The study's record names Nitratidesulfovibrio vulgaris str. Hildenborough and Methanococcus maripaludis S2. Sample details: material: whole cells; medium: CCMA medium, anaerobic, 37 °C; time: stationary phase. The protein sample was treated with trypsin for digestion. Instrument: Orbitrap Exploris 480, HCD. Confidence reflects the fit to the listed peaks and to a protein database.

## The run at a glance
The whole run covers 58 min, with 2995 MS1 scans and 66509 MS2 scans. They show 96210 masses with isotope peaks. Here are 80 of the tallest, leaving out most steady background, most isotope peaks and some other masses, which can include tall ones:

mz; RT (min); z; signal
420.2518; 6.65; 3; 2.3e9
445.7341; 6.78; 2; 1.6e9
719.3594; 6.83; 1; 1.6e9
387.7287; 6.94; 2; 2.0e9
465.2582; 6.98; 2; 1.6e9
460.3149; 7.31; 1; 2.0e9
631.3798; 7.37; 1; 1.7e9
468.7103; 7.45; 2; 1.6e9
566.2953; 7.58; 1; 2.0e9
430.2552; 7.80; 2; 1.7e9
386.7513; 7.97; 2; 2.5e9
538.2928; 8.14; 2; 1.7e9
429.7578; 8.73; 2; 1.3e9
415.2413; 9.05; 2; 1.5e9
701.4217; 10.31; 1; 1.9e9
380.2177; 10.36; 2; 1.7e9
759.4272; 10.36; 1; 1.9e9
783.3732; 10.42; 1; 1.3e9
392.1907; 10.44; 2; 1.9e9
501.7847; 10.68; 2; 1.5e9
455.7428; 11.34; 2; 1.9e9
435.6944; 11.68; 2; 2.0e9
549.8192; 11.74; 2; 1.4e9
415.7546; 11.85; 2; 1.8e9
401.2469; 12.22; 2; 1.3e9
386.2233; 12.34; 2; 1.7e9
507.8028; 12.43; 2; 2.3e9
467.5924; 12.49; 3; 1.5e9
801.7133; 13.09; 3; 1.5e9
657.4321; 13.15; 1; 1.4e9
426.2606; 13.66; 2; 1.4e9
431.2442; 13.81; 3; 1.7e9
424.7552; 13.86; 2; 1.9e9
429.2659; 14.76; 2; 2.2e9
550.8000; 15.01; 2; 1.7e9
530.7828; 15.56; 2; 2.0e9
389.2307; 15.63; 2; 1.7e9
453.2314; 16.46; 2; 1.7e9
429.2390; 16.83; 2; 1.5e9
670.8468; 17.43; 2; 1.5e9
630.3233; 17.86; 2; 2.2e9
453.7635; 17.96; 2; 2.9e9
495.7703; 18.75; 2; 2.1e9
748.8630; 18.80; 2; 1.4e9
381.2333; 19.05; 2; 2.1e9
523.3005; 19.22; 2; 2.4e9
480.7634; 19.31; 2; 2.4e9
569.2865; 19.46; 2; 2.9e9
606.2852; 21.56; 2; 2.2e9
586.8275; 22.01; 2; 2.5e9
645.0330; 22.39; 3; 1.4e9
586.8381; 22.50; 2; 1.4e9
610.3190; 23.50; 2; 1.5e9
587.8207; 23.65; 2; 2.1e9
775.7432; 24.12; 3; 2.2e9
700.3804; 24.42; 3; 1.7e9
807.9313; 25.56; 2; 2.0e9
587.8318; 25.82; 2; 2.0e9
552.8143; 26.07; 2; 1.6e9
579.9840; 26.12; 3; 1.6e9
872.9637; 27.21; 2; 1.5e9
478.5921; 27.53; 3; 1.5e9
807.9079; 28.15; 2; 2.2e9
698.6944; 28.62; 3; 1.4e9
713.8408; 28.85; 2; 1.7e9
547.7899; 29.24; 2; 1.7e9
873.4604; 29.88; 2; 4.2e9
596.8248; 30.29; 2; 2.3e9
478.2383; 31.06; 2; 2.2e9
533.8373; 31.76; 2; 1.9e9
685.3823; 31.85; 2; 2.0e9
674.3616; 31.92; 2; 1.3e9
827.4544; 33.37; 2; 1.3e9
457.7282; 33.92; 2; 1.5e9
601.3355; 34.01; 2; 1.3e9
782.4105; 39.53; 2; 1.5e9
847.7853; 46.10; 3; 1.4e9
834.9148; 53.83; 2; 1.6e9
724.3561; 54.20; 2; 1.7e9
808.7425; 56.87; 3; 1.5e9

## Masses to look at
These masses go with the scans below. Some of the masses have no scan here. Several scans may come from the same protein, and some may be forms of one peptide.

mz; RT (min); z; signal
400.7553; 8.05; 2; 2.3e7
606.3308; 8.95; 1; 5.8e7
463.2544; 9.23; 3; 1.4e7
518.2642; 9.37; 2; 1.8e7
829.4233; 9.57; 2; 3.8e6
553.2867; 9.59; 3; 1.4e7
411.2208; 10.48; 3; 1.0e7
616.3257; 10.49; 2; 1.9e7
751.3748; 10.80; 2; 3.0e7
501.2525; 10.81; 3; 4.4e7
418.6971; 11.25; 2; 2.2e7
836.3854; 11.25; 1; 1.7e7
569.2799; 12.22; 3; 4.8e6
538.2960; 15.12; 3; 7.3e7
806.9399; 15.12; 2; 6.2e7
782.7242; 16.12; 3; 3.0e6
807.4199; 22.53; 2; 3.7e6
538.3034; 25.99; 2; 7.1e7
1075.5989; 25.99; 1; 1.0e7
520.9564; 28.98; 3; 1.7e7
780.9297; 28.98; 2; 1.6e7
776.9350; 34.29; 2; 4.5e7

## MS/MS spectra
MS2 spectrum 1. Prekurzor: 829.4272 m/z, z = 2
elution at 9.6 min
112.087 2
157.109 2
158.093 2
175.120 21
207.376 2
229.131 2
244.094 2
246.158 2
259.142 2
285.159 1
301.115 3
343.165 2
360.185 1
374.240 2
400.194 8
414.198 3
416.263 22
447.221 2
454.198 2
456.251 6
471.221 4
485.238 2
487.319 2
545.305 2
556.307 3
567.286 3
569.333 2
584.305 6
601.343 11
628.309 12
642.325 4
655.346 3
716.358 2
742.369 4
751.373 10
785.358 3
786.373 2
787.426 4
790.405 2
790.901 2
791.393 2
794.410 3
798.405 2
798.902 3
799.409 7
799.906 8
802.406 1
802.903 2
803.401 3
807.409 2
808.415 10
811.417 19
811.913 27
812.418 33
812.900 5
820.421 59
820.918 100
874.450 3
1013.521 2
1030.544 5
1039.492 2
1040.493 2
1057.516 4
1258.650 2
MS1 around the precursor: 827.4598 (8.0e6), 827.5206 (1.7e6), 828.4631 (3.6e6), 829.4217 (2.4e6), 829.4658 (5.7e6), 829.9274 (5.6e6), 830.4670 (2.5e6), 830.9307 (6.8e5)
Identified fragments:
y1 +R: 175.120
y2 +A: 246.158
y5 +NQL: 601.343
y6 +D: 716.358
y8 +GT: 874.450
y9 +R: 1030.544
y11 +ID: 1258.650
y14²⁺ +AGD: 751.373
b4: 400.194
b6 +ID: 628.309
b10: 1057.516
b14²⁺: 742.369
y1-H2O: 157.109
y1-NH3: 158.093
y2-NH3: 229.131
y5-NH3: 584.305
y7-H2O: 799.409
y9-NH3: 1013.521
b10-H2O: 1039.492
b10-NH3: 1040.493
parent-H2O²⁺: 820.421
parent-NH3²⁺: 820.918
internal AGD: 244.094
internal DNQL: 471.221
Imm-R-NH3: 112.087
Candidate peptides:
  RAGDIDRGTDNQLAR	99%
Protein: Methyl-accepting chemotaxis protein, putative (DVU_3035, Q726S1, Nitratidesulfovibrio vulgaris)

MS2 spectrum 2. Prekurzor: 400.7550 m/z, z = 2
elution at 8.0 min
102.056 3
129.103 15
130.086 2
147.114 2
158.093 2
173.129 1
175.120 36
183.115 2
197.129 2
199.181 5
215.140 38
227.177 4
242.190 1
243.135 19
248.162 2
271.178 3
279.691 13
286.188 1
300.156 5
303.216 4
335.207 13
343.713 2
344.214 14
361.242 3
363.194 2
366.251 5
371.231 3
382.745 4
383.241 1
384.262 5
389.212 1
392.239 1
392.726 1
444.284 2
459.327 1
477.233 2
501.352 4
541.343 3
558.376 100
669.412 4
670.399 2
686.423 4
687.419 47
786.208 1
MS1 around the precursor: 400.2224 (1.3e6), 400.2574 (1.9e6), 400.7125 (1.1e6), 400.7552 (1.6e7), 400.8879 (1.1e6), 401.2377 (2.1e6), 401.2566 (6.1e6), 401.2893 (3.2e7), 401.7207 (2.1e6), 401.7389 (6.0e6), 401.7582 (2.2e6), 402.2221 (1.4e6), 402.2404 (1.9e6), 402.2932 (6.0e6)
Identified fragments:
y1 +R: 175.120
y2 +K: 303.216
y4 +VV: 501.352
y5 +G: 558.376
y5²⁺: 279.691
y6 +E: 687.419
y6²⁺: 344.214
b2 +LE: 243.135
b3 +G: 300.156
y1-NH3: 158.093
y2-NH3: 286.188
y5-NH3: 541.343
y5-NH3²⁺: 271.178
y6-H2O: 669.412
y6-H2O²⁺: 335.207
a2: 215.140
parent-NH3²⁺: 392.239
internal GVVK: 384.262
Imm-E: 102.056
Candidate peptides:
  LEGVVKR	99%
Protein: Methyl-accepting chemotaxis protein, putative (DVU_3035, Q726S1, Nitratidesulfovibrio vulgaris)

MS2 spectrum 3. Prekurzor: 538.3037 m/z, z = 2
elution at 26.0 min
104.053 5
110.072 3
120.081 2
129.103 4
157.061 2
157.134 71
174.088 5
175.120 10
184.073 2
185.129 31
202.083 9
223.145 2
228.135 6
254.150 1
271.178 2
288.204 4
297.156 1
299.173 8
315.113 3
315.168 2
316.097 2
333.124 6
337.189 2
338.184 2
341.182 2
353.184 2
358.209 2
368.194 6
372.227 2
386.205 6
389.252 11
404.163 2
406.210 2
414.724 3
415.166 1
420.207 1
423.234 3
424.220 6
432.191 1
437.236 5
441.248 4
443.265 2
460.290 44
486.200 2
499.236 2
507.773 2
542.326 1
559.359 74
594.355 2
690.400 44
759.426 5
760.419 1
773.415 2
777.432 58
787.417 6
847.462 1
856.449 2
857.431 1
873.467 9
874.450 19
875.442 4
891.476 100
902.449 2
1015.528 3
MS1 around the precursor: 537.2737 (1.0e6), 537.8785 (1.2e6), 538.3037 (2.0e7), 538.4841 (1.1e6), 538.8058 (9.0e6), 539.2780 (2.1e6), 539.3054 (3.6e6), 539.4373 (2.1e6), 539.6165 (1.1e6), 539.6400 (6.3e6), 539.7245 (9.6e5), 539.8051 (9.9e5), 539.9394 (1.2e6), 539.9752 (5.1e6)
Identified fragments:
y1 +R: 175.120
y2 +L: 288.204
y3 +T: 389.252
y4 +A: 460.290
y5 +V: 559.359
y6 +M: 690.400
y7 +S: 777.432
y8 +N: 891.476
b2 +AL: 185.129
b3 +N: 299.173
b4 +S: 386.205
y3-NH3: 372.227
y4-NH3: 443.265
y5-NH3: 542.326
y6-NH3²⁺: 337.189
y7-H2O: 759.426
y8-H2O: 873.467
y8-NH3: 874.450
y8-H2O²⁺: 437.236
b4-H2O: 368.194
b5-H2O: 499.236
a2: 157.134
a3: 271.178
a4: 358.209
internal NS-CO: 174.088
internal NS-H2O: 184.073
internal NS: 202.083
internal LN: 228.135
internal LNS-H2O: 297.156
internal NSM-H2O: 315.113
internal LNS: 315.168
internal NSM: 333.124
internal NSMV: 432.191
Imm-M: 104.053
Candidate peptides:
  ALNSMVATLR	99%
Protein: Methyl-accepting chemotaxis protein, putative (DVU_3035, Q726S1, Nitratidesulfovibrio vulgaris)

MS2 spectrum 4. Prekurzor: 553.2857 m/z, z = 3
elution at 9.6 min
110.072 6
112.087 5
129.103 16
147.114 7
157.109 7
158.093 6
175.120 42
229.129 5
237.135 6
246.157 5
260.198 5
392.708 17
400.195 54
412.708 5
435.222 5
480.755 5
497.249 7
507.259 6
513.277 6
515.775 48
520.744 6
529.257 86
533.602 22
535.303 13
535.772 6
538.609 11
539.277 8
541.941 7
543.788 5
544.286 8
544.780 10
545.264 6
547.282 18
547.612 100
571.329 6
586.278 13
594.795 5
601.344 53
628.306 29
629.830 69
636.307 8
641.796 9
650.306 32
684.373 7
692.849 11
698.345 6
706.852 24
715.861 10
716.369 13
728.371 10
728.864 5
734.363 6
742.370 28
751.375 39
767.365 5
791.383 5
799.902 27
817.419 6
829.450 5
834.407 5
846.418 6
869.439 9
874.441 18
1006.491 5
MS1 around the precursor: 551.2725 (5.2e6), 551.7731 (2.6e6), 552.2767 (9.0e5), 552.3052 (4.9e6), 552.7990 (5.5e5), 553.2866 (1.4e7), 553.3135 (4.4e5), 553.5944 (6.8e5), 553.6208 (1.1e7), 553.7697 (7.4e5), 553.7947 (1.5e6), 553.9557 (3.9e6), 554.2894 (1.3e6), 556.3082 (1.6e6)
The same neutral mass as scan 1, at another charge and at about the same time. Shared peaks include that scan's b6, b14²⁺, y1, y2, y5, y6, y8 and y14²⁺.
Identified fragments:
y1 +R: 175.120
y2 +A: 246.157
y5 +NQL: 601.344
y6 +D: 716.369
y7 +T: 817.419
y8 +G: 874.441
y9²⁺ +R: 515.775
y11²⁺ +ID: 629.830
y13²⁺ +GD: 715.861
y14²⁺ +A: 751.375
b4: 400.195
b5 +I: 513.277
b6 +D: 628.306
b7²⁺ +R: 392.708
b10²⁺ +GTD: 529.257
b11²⁺ +N: 586.278
b12²⁺ +Q: 650.306
b13²⁺ +L: 706.852
b14²⁺ +A: 742.370
y1-H2O: 157.109
y1-NH3: 158.093
y2-NH3: 229.129
y9-NH3²⁺: 507.259
b8-NH3²⁺: 412.708
b10-NH3²⁺: 520.744
b12-NH3²⁺: 641.796
parent-H2O³⁺: 547.282
parent-NH3³⁺: 547.612
Imm-R-NH3: 112.087
Candidate peptides:
  RAGDIDRGTDNQLAR	99%
Protein: Methyl-accepting chemotaxis protein, putative (DVU_3035, Q726S1, Nitratidesulfovibrio vulgaris)

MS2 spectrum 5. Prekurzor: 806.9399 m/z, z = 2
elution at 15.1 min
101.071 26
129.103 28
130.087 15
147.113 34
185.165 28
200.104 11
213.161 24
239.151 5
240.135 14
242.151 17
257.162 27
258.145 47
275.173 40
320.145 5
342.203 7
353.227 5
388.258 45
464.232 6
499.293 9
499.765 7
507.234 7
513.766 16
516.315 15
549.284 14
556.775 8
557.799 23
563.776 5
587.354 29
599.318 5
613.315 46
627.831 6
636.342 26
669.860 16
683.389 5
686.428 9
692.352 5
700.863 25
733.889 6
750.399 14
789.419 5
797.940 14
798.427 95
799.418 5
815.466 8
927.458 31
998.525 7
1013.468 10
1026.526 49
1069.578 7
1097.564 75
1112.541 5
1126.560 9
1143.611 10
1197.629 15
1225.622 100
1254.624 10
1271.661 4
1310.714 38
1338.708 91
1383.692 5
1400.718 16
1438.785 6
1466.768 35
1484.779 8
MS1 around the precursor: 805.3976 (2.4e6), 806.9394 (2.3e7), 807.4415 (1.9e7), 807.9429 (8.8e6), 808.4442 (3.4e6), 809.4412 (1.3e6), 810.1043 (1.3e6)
Identified fragments:
y1 +K: 147.113
y2 +Q: 275.173
y3 +L: 388.258
y4 +Q: 516.315
y5 +A: 587.354
y6 +V: 686.428
y7 +E: 815.466
y10 +GRD: 1143.611
y11²⁺ +Q: 636.342
y12 +E: 1400.718
y12²⁺: 700.863
y13²⁺ +V: 750.399
b2 +IV: 213.161
b3 +E: 342.203
b6 +QGR: 683.389
b8 +DE: 927.458
b8²⁺: 464.232
b9 +V: 1026.526
b9²⁺: 513.766
b10 +A: 1097.564
b10²⁺: 549.284
b11 +Q: 1225.622
b11²⁺: 613.315
b12 +L: 1338.708
b12²⁺: 669.860
b13 +Q: 1466.768
b13²⁺: 733.889
y1-H2O: 129.103
y1-NH3: 130.087
y2-H2O: 257.162
y2-NH3: 258.145
y4-NH3: 499.293
y9-NH3: 1069.578
y11-NH3²⁺: 627.831
y12-NH3: 1383.692
y12-NH3²⁺: 692.352
a2: 185.165
a9: 998.525
a11: 1197.629
a12: 1310.714
parent-H2O²⁺: 797.940
parent-NH3²⁺: 798.427
internal AQ: 200.104
internal QL: 242.151
Imm-Q: 101.071
Candidate peptides:
  IVEQGRDEVAQLQK	99%
Protein: Methyl-accepting chemotaxis protein, putative (DVU_3035, Q726S1, Nitratidesulfovibrio vulgaris)

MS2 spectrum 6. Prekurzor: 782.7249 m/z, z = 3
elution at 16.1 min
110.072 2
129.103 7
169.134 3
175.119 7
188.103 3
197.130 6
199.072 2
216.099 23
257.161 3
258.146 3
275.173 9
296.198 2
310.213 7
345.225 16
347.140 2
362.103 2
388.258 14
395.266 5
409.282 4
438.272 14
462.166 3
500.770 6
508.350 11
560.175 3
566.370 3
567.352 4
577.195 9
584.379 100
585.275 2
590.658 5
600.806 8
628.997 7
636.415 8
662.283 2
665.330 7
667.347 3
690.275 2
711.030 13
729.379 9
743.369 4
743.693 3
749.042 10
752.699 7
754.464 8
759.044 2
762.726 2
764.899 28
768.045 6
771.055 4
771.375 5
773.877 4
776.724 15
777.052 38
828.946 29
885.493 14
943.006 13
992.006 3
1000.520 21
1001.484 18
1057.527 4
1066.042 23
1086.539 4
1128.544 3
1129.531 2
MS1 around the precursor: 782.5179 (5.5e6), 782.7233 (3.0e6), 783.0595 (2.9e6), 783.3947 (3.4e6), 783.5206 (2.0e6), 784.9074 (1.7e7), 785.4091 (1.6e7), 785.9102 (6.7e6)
Identified fragments:
y1 +R: 175.119
y3 +VA: 345.225
y9: 1000.520
y9²⁺: 500.770
y11²⁺ +AE: 600.806
y12²⁺ +E: 665.330
y13²⁺ +K: 729.379
y14²⁺ +A: 764.899
y15²⁺ +K: 828.946
y16²⁺ +I: 885.493
y17²⁺ +D: 943.006
y18³⁺ +D: 667.347
y19²⁺ +M: 1066.042
y19³⁺: 711.030
y20³⁺ +N: 749.042
b2 +TN: 216.099
b3 +M: 347.140
b4 +D: 462.166
b5 +D: 577.195
b6 +I: 690.275
b18²⁺: 1001.484
b20²⁺ +VA: 1086.539
y18-NH3²⁺: 992.006
y19-NH3²⁺: 1057.527
b2-NH3: 199.072
b5-NH3: 560.175
b10-H2O: 1128.544
b10-NH3: 1129.531
a2: 188.103
a6: 662.283
parent-H2O³⁺: 776.724
parent-NH3³⁺: 777.052
internal KE: 258.146
internal MDD: 362.103
Candidate peptides:
  TNMDDIKAKEAEANRQADVAR	99%
Protein: Methyl-accepting chemotaxis protein, putative (DVU_3035, Q726S1, Nitratidesulfovibrio vulgaris)

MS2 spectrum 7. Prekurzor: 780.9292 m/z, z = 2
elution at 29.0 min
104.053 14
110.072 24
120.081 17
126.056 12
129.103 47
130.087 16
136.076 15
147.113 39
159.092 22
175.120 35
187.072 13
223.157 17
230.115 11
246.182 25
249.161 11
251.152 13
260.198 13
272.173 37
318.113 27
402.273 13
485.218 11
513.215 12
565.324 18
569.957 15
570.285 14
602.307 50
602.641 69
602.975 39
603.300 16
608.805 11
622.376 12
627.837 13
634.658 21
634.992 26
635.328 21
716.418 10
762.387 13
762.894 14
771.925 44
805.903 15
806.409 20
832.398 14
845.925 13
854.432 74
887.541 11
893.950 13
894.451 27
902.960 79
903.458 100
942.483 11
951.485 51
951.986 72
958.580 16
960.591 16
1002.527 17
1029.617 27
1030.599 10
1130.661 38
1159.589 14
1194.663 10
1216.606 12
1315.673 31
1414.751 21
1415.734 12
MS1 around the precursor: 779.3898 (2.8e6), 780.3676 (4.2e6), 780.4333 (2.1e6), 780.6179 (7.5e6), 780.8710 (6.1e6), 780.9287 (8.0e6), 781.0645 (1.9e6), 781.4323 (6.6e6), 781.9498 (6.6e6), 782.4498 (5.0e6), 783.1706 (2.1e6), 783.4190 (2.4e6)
Identified fragments:
y1 +K: 147.113
y2 +V: 246.182
y4 +GV: 402.273
y8: 887.541
y9 +A: 958.580
y10 +A: 1029.617
y11 +T: 1130.661
y12²⁺ +L: 622.376
b2 +EG: 187.072
b3 +M: 318.113
b11: 1159.589
b12 +G: 1216.606
b12²⁺: 608.805
b13 +V: 1315.673
b14 +V: 1414.751
y1-H2O: 129.103
y1-NH3: 130.087
parent-H2O²⁺: 771.925
internal AAS: 230.115
Imm-M: 104.053
Candidate peptides:
  EGMLTAASRLEGVVK	99%
Protein: Methyl-accepting chemotaxis protein, putative (DVU_3035, Q726S1, Nitratidesulfovibrio vulgaris)

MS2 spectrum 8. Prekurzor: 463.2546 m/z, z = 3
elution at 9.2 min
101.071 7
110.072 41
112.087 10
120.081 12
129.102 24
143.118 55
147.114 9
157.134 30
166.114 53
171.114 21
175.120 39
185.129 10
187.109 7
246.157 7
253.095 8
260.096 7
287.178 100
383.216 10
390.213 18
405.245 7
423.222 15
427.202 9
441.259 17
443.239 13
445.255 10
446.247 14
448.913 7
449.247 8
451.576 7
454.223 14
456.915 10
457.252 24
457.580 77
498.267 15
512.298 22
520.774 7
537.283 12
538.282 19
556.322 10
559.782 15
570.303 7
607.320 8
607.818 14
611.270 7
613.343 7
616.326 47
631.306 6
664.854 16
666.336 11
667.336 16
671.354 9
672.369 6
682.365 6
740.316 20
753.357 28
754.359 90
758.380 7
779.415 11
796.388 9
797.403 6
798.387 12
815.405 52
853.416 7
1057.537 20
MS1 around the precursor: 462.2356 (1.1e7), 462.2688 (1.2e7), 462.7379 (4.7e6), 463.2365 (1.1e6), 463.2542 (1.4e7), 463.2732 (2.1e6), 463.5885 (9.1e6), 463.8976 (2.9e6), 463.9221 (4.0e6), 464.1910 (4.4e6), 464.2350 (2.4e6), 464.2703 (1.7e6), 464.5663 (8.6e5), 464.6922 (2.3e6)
Identified fragments:
y1 +R: 175.120
y2²⁺ +R: 166.114
y4²⁺ +LE: 287.178
y10²⁺: 559.782
y11²⁺ +I: 616.326
b4: 441.259
b5 +A: 512.298
b6 +T: 613.343
b8 +SD: 815.405
b10 +LE: 1057.537
b11²⁺ +R: 607.320
y3-NH3: 443.239
y4-NH3: 556.322
y5-NH3: 671.354
y6-NH3: 758.380
y11-NH3²⁺: 607.818
b7-H2O: 682.365
parent-H2O³⁺: 457.252
parent-NH3³⁺: 457.580
Imm-R-NH3: 112.087
Candidate peptides:
  RINGATSDLERR	99%
Protein: Methyl-accepting chemotaxis protein, putative (DVU_3035, Q726S1, Nitratidesulfovibrio vulgaris)

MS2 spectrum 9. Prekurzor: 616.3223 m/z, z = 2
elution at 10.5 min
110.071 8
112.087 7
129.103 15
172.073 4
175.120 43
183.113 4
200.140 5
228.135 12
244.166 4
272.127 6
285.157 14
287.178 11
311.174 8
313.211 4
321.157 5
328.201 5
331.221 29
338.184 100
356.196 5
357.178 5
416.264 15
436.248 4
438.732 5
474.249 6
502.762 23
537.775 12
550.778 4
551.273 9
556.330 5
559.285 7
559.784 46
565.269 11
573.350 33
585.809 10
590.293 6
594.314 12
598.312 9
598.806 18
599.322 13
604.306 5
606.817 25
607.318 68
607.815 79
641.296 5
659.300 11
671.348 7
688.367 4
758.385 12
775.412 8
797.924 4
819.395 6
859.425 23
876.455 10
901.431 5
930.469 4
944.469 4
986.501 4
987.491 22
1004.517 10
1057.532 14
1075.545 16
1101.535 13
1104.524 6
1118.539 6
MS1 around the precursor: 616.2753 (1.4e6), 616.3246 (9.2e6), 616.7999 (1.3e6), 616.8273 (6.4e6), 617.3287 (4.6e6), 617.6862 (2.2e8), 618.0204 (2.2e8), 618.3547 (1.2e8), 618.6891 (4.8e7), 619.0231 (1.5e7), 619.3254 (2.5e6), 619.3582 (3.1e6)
Relative to scan 8, the neutral mass is about 156.11 Da lighter. Recurring here: that scan's y1 and y10²⁺. Shifted by that mass: scan 8's b5 to 356.196 (b4 here), b8 to 659.300 (b7 here), b10 to 901.431 (b9 here).
Identified fragments:
y1 +R: 175.120
y2 +R: 331.221
y4 +LE: 573.350
y6 +SD: 775.412
y7 +T: 876.455
y7²⁺: 438.732
y8²⁺ +A: 474.249
y9 +G: 1004.517
y9²⁺: 502.762
y10²⁺ +N: 559.784
b2 +IN: 228.135
b3 +G: 285.157
b4 +A: 356.196
b7 +TSD: 659.300
b9 +LE: 901.431
b10 +R: 1057.532
y2-H2O: 313.211
y5-NH3: 671.348
y6-NH3: 758.385
y7-NH3: 859.425
y8-NH3: 930.469
y9-H2O: 986.501
y9-NH3: 987.491
y10-NH3: 1101.535
y10-H2O²⁺: 550.778
y10-NH3²⁺: 551.273
b4-H2O: 338.184
b7-H2O: 641.296
a2: 200.140
a4: 328.201
parent-H2O²⁺: 607.318
parent-NH3²⁺: 607.815
internal NG: 172.073
Imm-R-NH3: 112.087
Candidate peptides:
  INGATSDLERR	90%
Protein: Methyl-accepting chemotaxis protein, putative (DVU_3035, Q726S1, Nitratidesulfovibrio vulgaris)

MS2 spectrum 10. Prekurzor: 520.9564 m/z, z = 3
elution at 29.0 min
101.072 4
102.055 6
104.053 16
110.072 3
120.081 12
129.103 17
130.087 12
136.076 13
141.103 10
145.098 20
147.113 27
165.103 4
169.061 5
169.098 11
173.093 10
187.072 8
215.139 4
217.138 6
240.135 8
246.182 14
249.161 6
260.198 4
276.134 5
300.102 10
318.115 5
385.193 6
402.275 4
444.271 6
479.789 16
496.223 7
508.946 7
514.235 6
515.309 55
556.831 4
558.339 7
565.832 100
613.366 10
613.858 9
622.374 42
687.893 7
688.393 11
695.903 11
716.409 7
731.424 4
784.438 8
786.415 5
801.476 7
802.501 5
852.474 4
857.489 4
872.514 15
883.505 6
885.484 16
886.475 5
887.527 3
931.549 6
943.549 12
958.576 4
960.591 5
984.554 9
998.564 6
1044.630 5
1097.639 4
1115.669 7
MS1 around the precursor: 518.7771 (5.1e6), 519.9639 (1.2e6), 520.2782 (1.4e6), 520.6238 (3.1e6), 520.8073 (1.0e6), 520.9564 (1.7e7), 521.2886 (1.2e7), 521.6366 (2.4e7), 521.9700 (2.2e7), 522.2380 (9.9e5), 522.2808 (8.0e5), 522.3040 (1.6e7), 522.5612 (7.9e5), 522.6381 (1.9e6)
Same neutral mass as scan 7, at another charge and at about the same time. Shared peaks include that scan's b2, b3, y1, y2, y4, y8, y9 and y12²⁺.
Identified fragments:
y1 +K: 147.113
y2 +V: 246.182
y4 +GV: 402.275
y8: 887.527
y8²⁺: 444.271
y9 +A: 958.576
y9²⁺: 479.789
y10²⁺ +A: 515.309
y11²⁺ +T: 565.832
y12²⁺ +L: 622.374
y13²⁺ +M: 687.893
y14²⁺ +G: 716.409
b2 +EG: 187.072
b3 +M: 318.115
y1-H2O: 129.103
y1-NH3: 130.087
y11-H2O²⁺: 556.831
y12-H2O²⁺: 613.366
y12-NH3²⁺: 613.858
b2-H2O: 169.061
b3-H2O: 300.102
b5-H2O: 514.235
a1: 102.055
internal LT: 215.139
Imm-M: 104.053
Candidate peptides:
  EGMLTAASRLEGVVK	99%
Protein: Methyl-accepting chemotaxis protein, putative (DVU_3035, Q726S1, Nitratidesulfovibrio vulgaris)
Another precursor seems to contribute: TAFQALEAKELLTK (3+), giving b2 173.093, y7 802.501, y8 931.549, y9 1044.630, y10 1115.669

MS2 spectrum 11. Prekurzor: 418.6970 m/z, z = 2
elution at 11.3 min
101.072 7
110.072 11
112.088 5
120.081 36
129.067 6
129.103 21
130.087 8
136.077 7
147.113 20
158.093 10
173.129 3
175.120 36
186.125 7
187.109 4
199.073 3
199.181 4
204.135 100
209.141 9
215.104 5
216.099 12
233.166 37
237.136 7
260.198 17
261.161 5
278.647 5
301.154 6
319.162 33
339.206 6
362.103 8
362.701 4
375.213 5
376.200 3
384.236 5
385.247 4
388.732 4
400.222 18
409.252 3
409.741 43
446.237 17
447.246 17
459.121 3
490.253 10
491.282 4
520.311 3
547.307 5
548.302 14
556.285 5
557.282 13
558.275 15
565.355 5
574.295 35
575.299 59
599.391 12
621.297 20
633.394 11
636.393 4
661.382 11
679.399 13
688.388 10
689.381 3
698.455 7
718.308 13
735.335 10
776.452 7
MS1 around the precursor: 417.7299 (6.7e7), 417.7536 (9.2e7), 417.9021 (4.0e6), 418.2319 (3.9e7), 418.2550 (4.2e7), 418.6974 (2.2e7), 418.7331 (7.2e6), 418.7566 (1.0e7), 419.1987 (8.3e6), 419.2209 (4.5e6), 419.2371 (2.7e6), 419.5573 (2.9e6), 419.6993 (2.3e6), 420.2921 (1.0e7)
Identified fragments:
y1 +K: 147.113
y2 +I: 260.198
y4 +DD: 490.253
y5 +M: 621.297
y6 +N: 735.335
b2 +TN: 216.099
y1-H2O: 129.103
y1-NH3: 130.087
y6-NH3: 718.308
b2-NH3: 199.073
Candidate peptides:
  TNMDDIK	90%
Protein: Methyl-accepting chemotaxis protein, putative (DVU_3035, Q726S1, Nitratidesulfovibrio vulgaris)

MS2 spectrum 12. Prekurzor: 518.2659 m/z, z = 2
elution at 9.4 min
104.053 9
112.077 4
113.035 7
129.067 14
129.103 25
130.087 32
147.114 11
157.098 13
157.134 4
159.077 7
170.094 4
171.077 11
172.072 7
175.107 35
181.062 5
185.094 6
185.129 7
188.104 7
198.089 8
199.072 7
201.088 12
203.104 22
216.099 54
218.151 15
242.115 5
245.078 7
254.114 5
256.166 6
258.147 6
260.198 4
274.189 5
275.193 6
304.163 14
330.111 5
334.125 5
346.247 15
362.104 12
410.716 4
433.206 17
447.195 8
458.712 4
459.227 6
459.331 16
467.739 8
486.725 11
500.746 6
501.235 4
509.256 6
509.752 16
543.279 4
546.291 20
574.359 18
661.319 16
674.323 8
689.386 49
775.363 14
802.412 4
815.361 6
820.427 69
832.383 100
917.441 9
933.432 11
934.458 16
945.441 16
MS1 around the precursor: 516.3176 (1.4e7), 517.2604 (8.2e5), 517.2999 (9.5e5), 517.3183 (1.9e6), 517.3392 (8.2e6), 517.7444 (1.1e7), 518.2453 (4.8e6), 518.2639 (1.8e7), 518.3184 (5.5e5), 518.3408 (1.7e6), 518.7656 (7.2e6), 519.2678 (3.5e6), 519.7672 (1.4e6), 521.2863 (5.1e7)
Compared with scan 11, the neutral mass is about 199.14 Da heavier. Shared peaks include that scan's b2 and y1. Shifted by that mass: scan 11's y2 to 459.331 (y4 here), y4 to 689.386 (y6 here), y5 to 820.427 (y7 here).
Identified fragments:
y1 +K: 147.114
y2 +A: 218.151
y3 +K: 346.247
y4 +I: 459.331
y5 +D: 574.359
y6 +D: 689.386
y7 +M: 820.427
y7²⁺: 410.716
y8²⁺ +N: 467.739
b2 +TN: 216.099
y1-H2O: 129.103
y1-NH3: 130.087
y7-H2O: 802.412
y8-NH3: 917.441
y8-NH3²⁺: 459.227
b2-H2O: 198.089
b2-NH3: 199.072
b3-NH3: 330.111
a2: 188.104
parent-H2O²⁺: 509.256
parent-NH3²⁺: 509.752
internal MDD: 362.104
Imm-M: 104.053
Candidate peptides:
  TNMDDIKAK	99%
Protein: Methyl-accepting chemotaxis protein, putative (DVU_3035, Q726S1, Nitratidesulfovibrio vulgaris)
Another precursor seems to contribute: TTGNDLEER (2+), giving b2 203.104, y2 304.163, y3 433.206, y4 546.291, y5 661.319, y6 775.363, y7 832.383, y8 933.432

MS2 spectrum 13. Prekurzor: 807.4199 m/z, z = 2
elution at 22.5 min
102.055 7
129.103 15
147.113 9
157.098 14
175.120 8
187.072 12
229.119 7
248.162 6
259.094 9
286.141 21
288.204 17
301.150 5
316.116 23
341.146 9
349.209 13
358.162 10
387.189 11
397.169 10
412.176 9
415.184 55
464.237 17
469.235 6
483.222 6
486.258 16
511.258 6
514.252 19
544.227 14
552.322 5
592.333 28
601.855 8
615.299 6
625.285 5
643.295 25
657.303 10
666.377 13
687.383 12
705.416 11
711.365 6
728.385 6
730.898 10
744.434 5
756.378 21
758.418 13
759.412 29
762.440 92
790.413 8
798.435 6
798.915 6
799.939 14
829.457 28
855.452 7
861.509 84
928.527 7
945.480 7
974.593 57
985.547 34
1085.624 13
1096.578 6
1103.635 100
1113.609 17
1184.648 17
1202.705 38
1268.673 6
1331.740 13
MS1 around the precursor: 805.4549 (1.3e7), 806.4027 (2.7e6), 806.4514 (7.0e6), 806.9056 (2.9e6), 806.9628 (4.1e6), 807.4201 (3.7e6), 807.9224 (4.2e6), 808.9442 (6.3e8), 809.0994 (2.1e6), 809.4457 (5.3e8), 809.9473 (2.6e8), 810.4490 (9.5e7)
Identified fragments:
y1 +R: 175.120
y2 +I: 288.204
y6: 687.383
y7 +A: 758.418
y8 +A: 829.457
y9 +V: 928.527
y10 +G: 985.547
y11 +Q: 1113.609
y12 +A: 1184.648
y11-NH3: 1096.578
b4-H2O: 341.146
b6-H2O: 483.222
a1: 102.055
parent-NH3²⁺: 798.915
Candidate peptides:
  EATGAAQGVAAGNLDIR	99%
Protein: Methyl-accepting chemotaxis protein, putative (DVU_3035, Q726S1, Nitratidesulfovibrio vulgaris)

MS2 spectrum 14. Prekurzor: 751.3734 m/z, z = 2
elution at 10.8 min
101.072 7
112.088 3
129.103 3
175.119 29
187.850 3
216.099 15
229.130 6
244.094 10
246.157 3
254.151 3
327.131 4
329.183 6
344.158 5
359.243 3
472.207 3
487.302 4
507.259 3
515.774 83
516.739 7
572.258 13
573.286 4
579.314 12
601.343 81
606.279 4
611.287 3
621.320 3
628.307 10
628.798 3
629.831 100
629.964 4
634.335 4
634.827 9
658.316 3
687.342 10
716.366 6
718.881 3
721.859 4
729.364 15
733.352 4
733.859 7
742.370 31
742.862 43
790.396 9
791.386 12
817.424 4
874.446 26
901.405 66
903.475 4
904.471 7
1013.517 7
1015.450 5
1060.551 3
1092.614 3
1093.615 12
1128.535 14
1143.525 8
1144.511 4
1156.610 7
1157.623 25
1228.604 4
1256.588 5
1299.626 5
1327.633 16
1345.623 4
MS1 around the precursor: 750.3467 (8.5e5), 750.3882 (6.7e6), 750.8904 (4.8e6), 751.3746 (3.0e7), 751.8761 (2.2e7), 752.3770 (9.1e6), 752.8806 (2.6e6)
Compared with scan 4, the neutral mass is about 156.10 Da lighter. The peaks in common include that scan's y1, y2, y5, y6, y7, y8, y9²⁺ and y11²⁺. Shifted by that mass, divided by the ion's charge: scan 4's b4 to 244.094 (b3 here), b6 to 472.207 (b5 here), b12²⁺ to 572.258 (b11²⁺ here), b13²⁺ to 628.798 (b12²⁺ here).
Identified fragments:
y1 +R: 175.119
y2 +A: 246.157
y3 +L: 359.243
y4 +Q: 487.302
y5 +N: 601.343
y6 +D: 716.366
y7 +T: 817.424
y8 +G: 874.446
y9²⁺ +R: 515.774
y10²⁺ +D: 573.286
y11²⁺ +I: 629.831
y12²⁺ +D: 687.342
b3 +AGD: 244.094
b5 +ID: 472.207
b6 +R: 628.307
b9 +GTD: 901.405
b10 +N: 1015.450
b11 +Q: 1143.525
b11²⁺: 572.258
b12 +L: 1256.588
b12²⁺: 628.798
b13 +A: 1327.633
y2-NH3: 229.130
y9-NH3: 1013.517
y9-NH3²⁺: 507.259
y10-NH3: 1128.535
y11-NH3²⁺: 621.320
b6-NH3: 611.287
a2: 101.072
a3: 216.099
a12: 1228.604
a13: 1299.626
parent-H2O²⁺: 742.370
parent-NH3²⁺: 742.862
Imm-R-NH3: 112.088
Candidate peptides:
  AGDIDRGTDNQLAR	99%
Protein: Methyl-accepting chemotaxis protein, putative (DVU_3035, Q726S1, Nitratidesulfovibrio vulgaris)

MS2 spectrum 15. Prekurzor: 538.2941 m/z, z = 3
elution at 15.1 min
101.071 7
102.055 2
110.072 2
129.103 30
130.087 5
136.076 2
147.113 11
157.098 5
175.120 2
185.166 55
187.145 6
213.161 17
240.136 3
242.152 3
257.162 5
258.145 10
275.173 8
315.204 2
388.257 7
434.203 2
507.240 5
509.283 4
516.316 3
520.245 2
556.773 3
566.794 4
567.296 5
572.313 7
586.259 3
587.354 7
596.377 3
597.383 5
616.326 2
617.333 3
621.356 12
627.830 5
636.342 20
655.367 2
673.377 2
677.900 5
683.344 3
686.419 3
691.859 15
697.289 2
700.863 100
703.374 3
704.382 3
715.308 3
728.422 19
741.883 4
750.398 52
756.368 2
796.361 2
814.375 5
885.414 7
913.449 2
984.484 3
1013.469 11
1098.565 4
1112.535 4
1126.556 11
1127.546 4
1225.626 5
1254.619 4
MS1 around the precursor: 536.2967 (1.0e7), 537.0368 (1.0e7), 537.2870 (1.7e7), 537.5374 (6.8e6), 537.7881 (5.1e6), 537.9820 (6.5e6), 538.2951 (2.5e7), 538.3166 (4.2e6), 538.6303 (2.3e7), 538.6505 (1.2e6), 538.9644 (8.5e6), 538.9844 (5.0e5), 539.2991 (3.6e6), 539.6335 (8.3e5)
The same neutral mass as scan 5, at another charge and at about the same time. The peaks in common include scan 5's y2, y3, y4, y5, y6, y11²⁺, y12²⁺ and y13²⁺.
Identified fragments:
y1 +K: 147.113
y2 +Q: 275.173
y3 +L: 388.257
y4 +Q: 516.316
y5 +A: 587.354
y6 +V: 686.419
y10²⁺: 572.313
y11²⁺ +Q: 636.342
y12²⁺ +E: 700.863
y13²⁺ +V: 750.398
b2 +IV: 213.161
b11: 1225.626
y1-H2O: 129.103
y1-NH3: 130.087
y2-H2O: 257.162
y2-NH3: 258.145
y11-NH3²⁺: 627.830
y12-H2O²⁺: 691.859
y13-NH3²⁺: 741.883
a2: 185.166
internal QL: 242.152
Imm-Q: 101.071
Imm-E: 102.055
Candidate peptides:
  IVEQGRDEVAQLQK	99%
Protein: Methyl-accepting chemotaxis protein, putative (DVU_3035, Q726S1, Nitratidesulfovibrio vulgaris)

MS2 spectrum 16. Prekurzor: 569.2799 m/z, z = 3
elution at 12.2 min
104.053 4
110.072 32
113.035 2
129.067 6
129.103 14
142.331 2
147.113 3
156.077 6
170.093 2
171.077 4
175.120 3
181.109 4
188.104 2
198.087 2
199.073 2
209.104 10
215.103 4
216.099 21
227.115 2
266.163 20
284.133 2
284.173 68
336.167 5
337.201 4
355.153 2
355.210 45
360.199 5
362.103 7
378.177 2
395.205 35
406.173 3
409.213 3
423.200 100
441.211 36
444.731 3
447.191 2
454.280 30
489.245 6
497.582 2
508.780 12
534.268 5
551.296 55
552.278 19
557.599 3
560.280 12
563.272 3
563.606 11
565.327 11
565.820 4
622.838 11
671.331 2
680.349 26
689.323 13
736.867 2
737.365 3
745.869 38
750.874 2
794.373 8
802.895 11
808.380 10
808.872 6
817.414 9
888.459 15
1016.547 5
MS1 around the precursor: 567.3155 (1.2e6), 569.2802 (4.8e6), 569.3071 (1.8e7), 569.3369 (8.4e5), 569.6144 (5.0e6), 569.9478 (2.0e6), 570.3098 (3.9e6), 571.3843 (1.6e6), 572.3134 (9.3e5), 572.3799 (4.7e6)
Relative to scan 6, this peptide measures about 640.34 Da lighter. Shared peaks include that scan's b2 and y1. Moved by the same mass, divided by the ion's charge: that scan's y13²⁺ to 409.213 (y7²⁺ here), y14²⁺ to 444.731 (y8²⁺ here), y15²⁺ to 508.780 (y9²⁺ here), y16²⁺ to 565.327 (y10²⁺ here), y17²⁺ to 622.838 (y11²⁺ here).
Identified fragments:
y1 +R: 175.120
y3 +AN: 360.199
y4 +E: 489.245
y5 +A: 560.280
y6 +E: 689.323
y7 +K: 817.414
y7²⁺: 409.213
y8 +A: 888.459
y8²⁺: 444.731
y9 +K: 1016.547
y9²⁺: 508.780
y10²⁺ +I: 565.327
y11²⁺ +D: 622.838
y12²⁺ +D: 680.349
y13²⁺ +M: 745.869
y13³⁺: 497.582
y14²⁺ +N: 802.895
b2 +TN: 216.099
y13-H2O²⁺: 736.867
y13-NH3²⁺: 737.365
y14-NH3²⁺: 794.373
b2-H2O: 198.087
b2-NH3: 199.073
a2: 188.104
parent-H2O³⁺: 563.272
parent-NH3³⁺: 563.606
internal MDD: 362.103
Imm-M: 104.053
Candidate peptides:
  TNMDDIKAKEAEANR	99%
Protein: Methyl-accepting chemotaxis protein, putative (DVU_3035, Q726S1, Nitratidesulfovibrio vulgaris)

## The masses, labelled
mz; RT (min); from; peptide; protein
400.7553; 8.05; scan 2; LEGVVKR; Methyl-accepting chemotaxis protein, putative (Q726S1)
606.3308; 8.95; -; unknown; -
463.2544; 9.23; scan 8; RINGATSDLERR; Methyl-accepting chemotaxis protein, putative (Q726S1)
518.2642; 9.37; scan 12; TNMDDIKAK; Methyl-accepting chemotaxis protein, putative (Q726S1)
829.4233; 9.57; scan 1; RAGDIDRGTDNQLAR; Methyl-accepting chemotaxis protein, putative (Q726S1)
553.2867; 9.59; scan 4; RAGDIDRGTDNQLAR; Methyl-accepting chemotaxis protein, putative (Q726S1)
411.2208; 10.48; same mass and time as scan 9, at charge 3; INGATSDLERR; Methyl-accepting chemotaxis protein, putative (Q726S1)
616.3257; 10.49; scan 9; INGATSDLERR; Methyl-accepting chemotaxis protein, putative (Q726S1)
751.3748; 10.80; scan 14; AGDIDRGTDNQLAR; Methyl-accepting chemotaxis protein, putative (Q726S1)
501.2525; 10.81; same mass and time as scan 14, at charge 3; AGDIDRGTDNQLAR; Methyl-accepting chemotaxis protein, putative (Q726S1)
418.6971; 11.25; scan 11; TNMDDIK; Methyl-accepting chemotaxis protein, putative (Q726S1)
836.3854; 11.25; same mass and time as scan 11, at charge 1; TNMDDIK; Methyl-accepting chemotaxis protein, putative (Q726S1)
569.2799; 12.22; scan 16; TNMDDIKAKEAEANR; Methyl-accepting chemotaxis protein, putative (Q726S1)
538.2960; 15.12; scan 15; IVEQGRDEVAQLQK; Methyl-accepting chemotaxis protein, putative (Q726S1)
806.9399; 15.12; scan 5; IVEQGRDEVAQLQK; Methyl-accepting chemotaxis protein, putative (Q726S1)
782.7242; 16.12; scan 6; TNMDDIKAKEAEANRQADVAR; Methyl-accepting chemotaxis protein, putative (Q726S1)
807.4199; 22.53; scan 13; EATGAAQGVAAGNLDIR; Methyl-accepting chemotaxis protein, putative (Q726S1)
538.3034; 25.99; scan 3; ALNSMVATLR; Methyl-accepting chemotaxis protein, putative (Q726S1)
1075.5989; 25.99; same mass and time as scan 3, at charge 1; ALNSMVATLR; Methyl-accepting chemotaxis protein, putative (Q726S1)
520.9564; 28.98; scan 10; EGMLTAASRLEGVVK; Methyl-accepting chemotaxis protein, putative (Q726S1)
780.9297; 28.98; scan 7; EGMLTAASRLEGVVK; Methyl-accepting chemotaxis protein, putative (Q726S1)
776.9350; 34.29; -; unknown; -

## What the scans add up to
- Scans 1, 2, 3, 4, 5, 6, 7, 8, 9, 10, 11, 12, 13, 14, 15 and 16: 13 peptides of Methyl-accepting chemotaxis protein, putative (DVU_3035, Q726S1, Nitratidesulfovibrio vulgaris). These scans cover residues 184-245 and 264-304 of its 550 residues.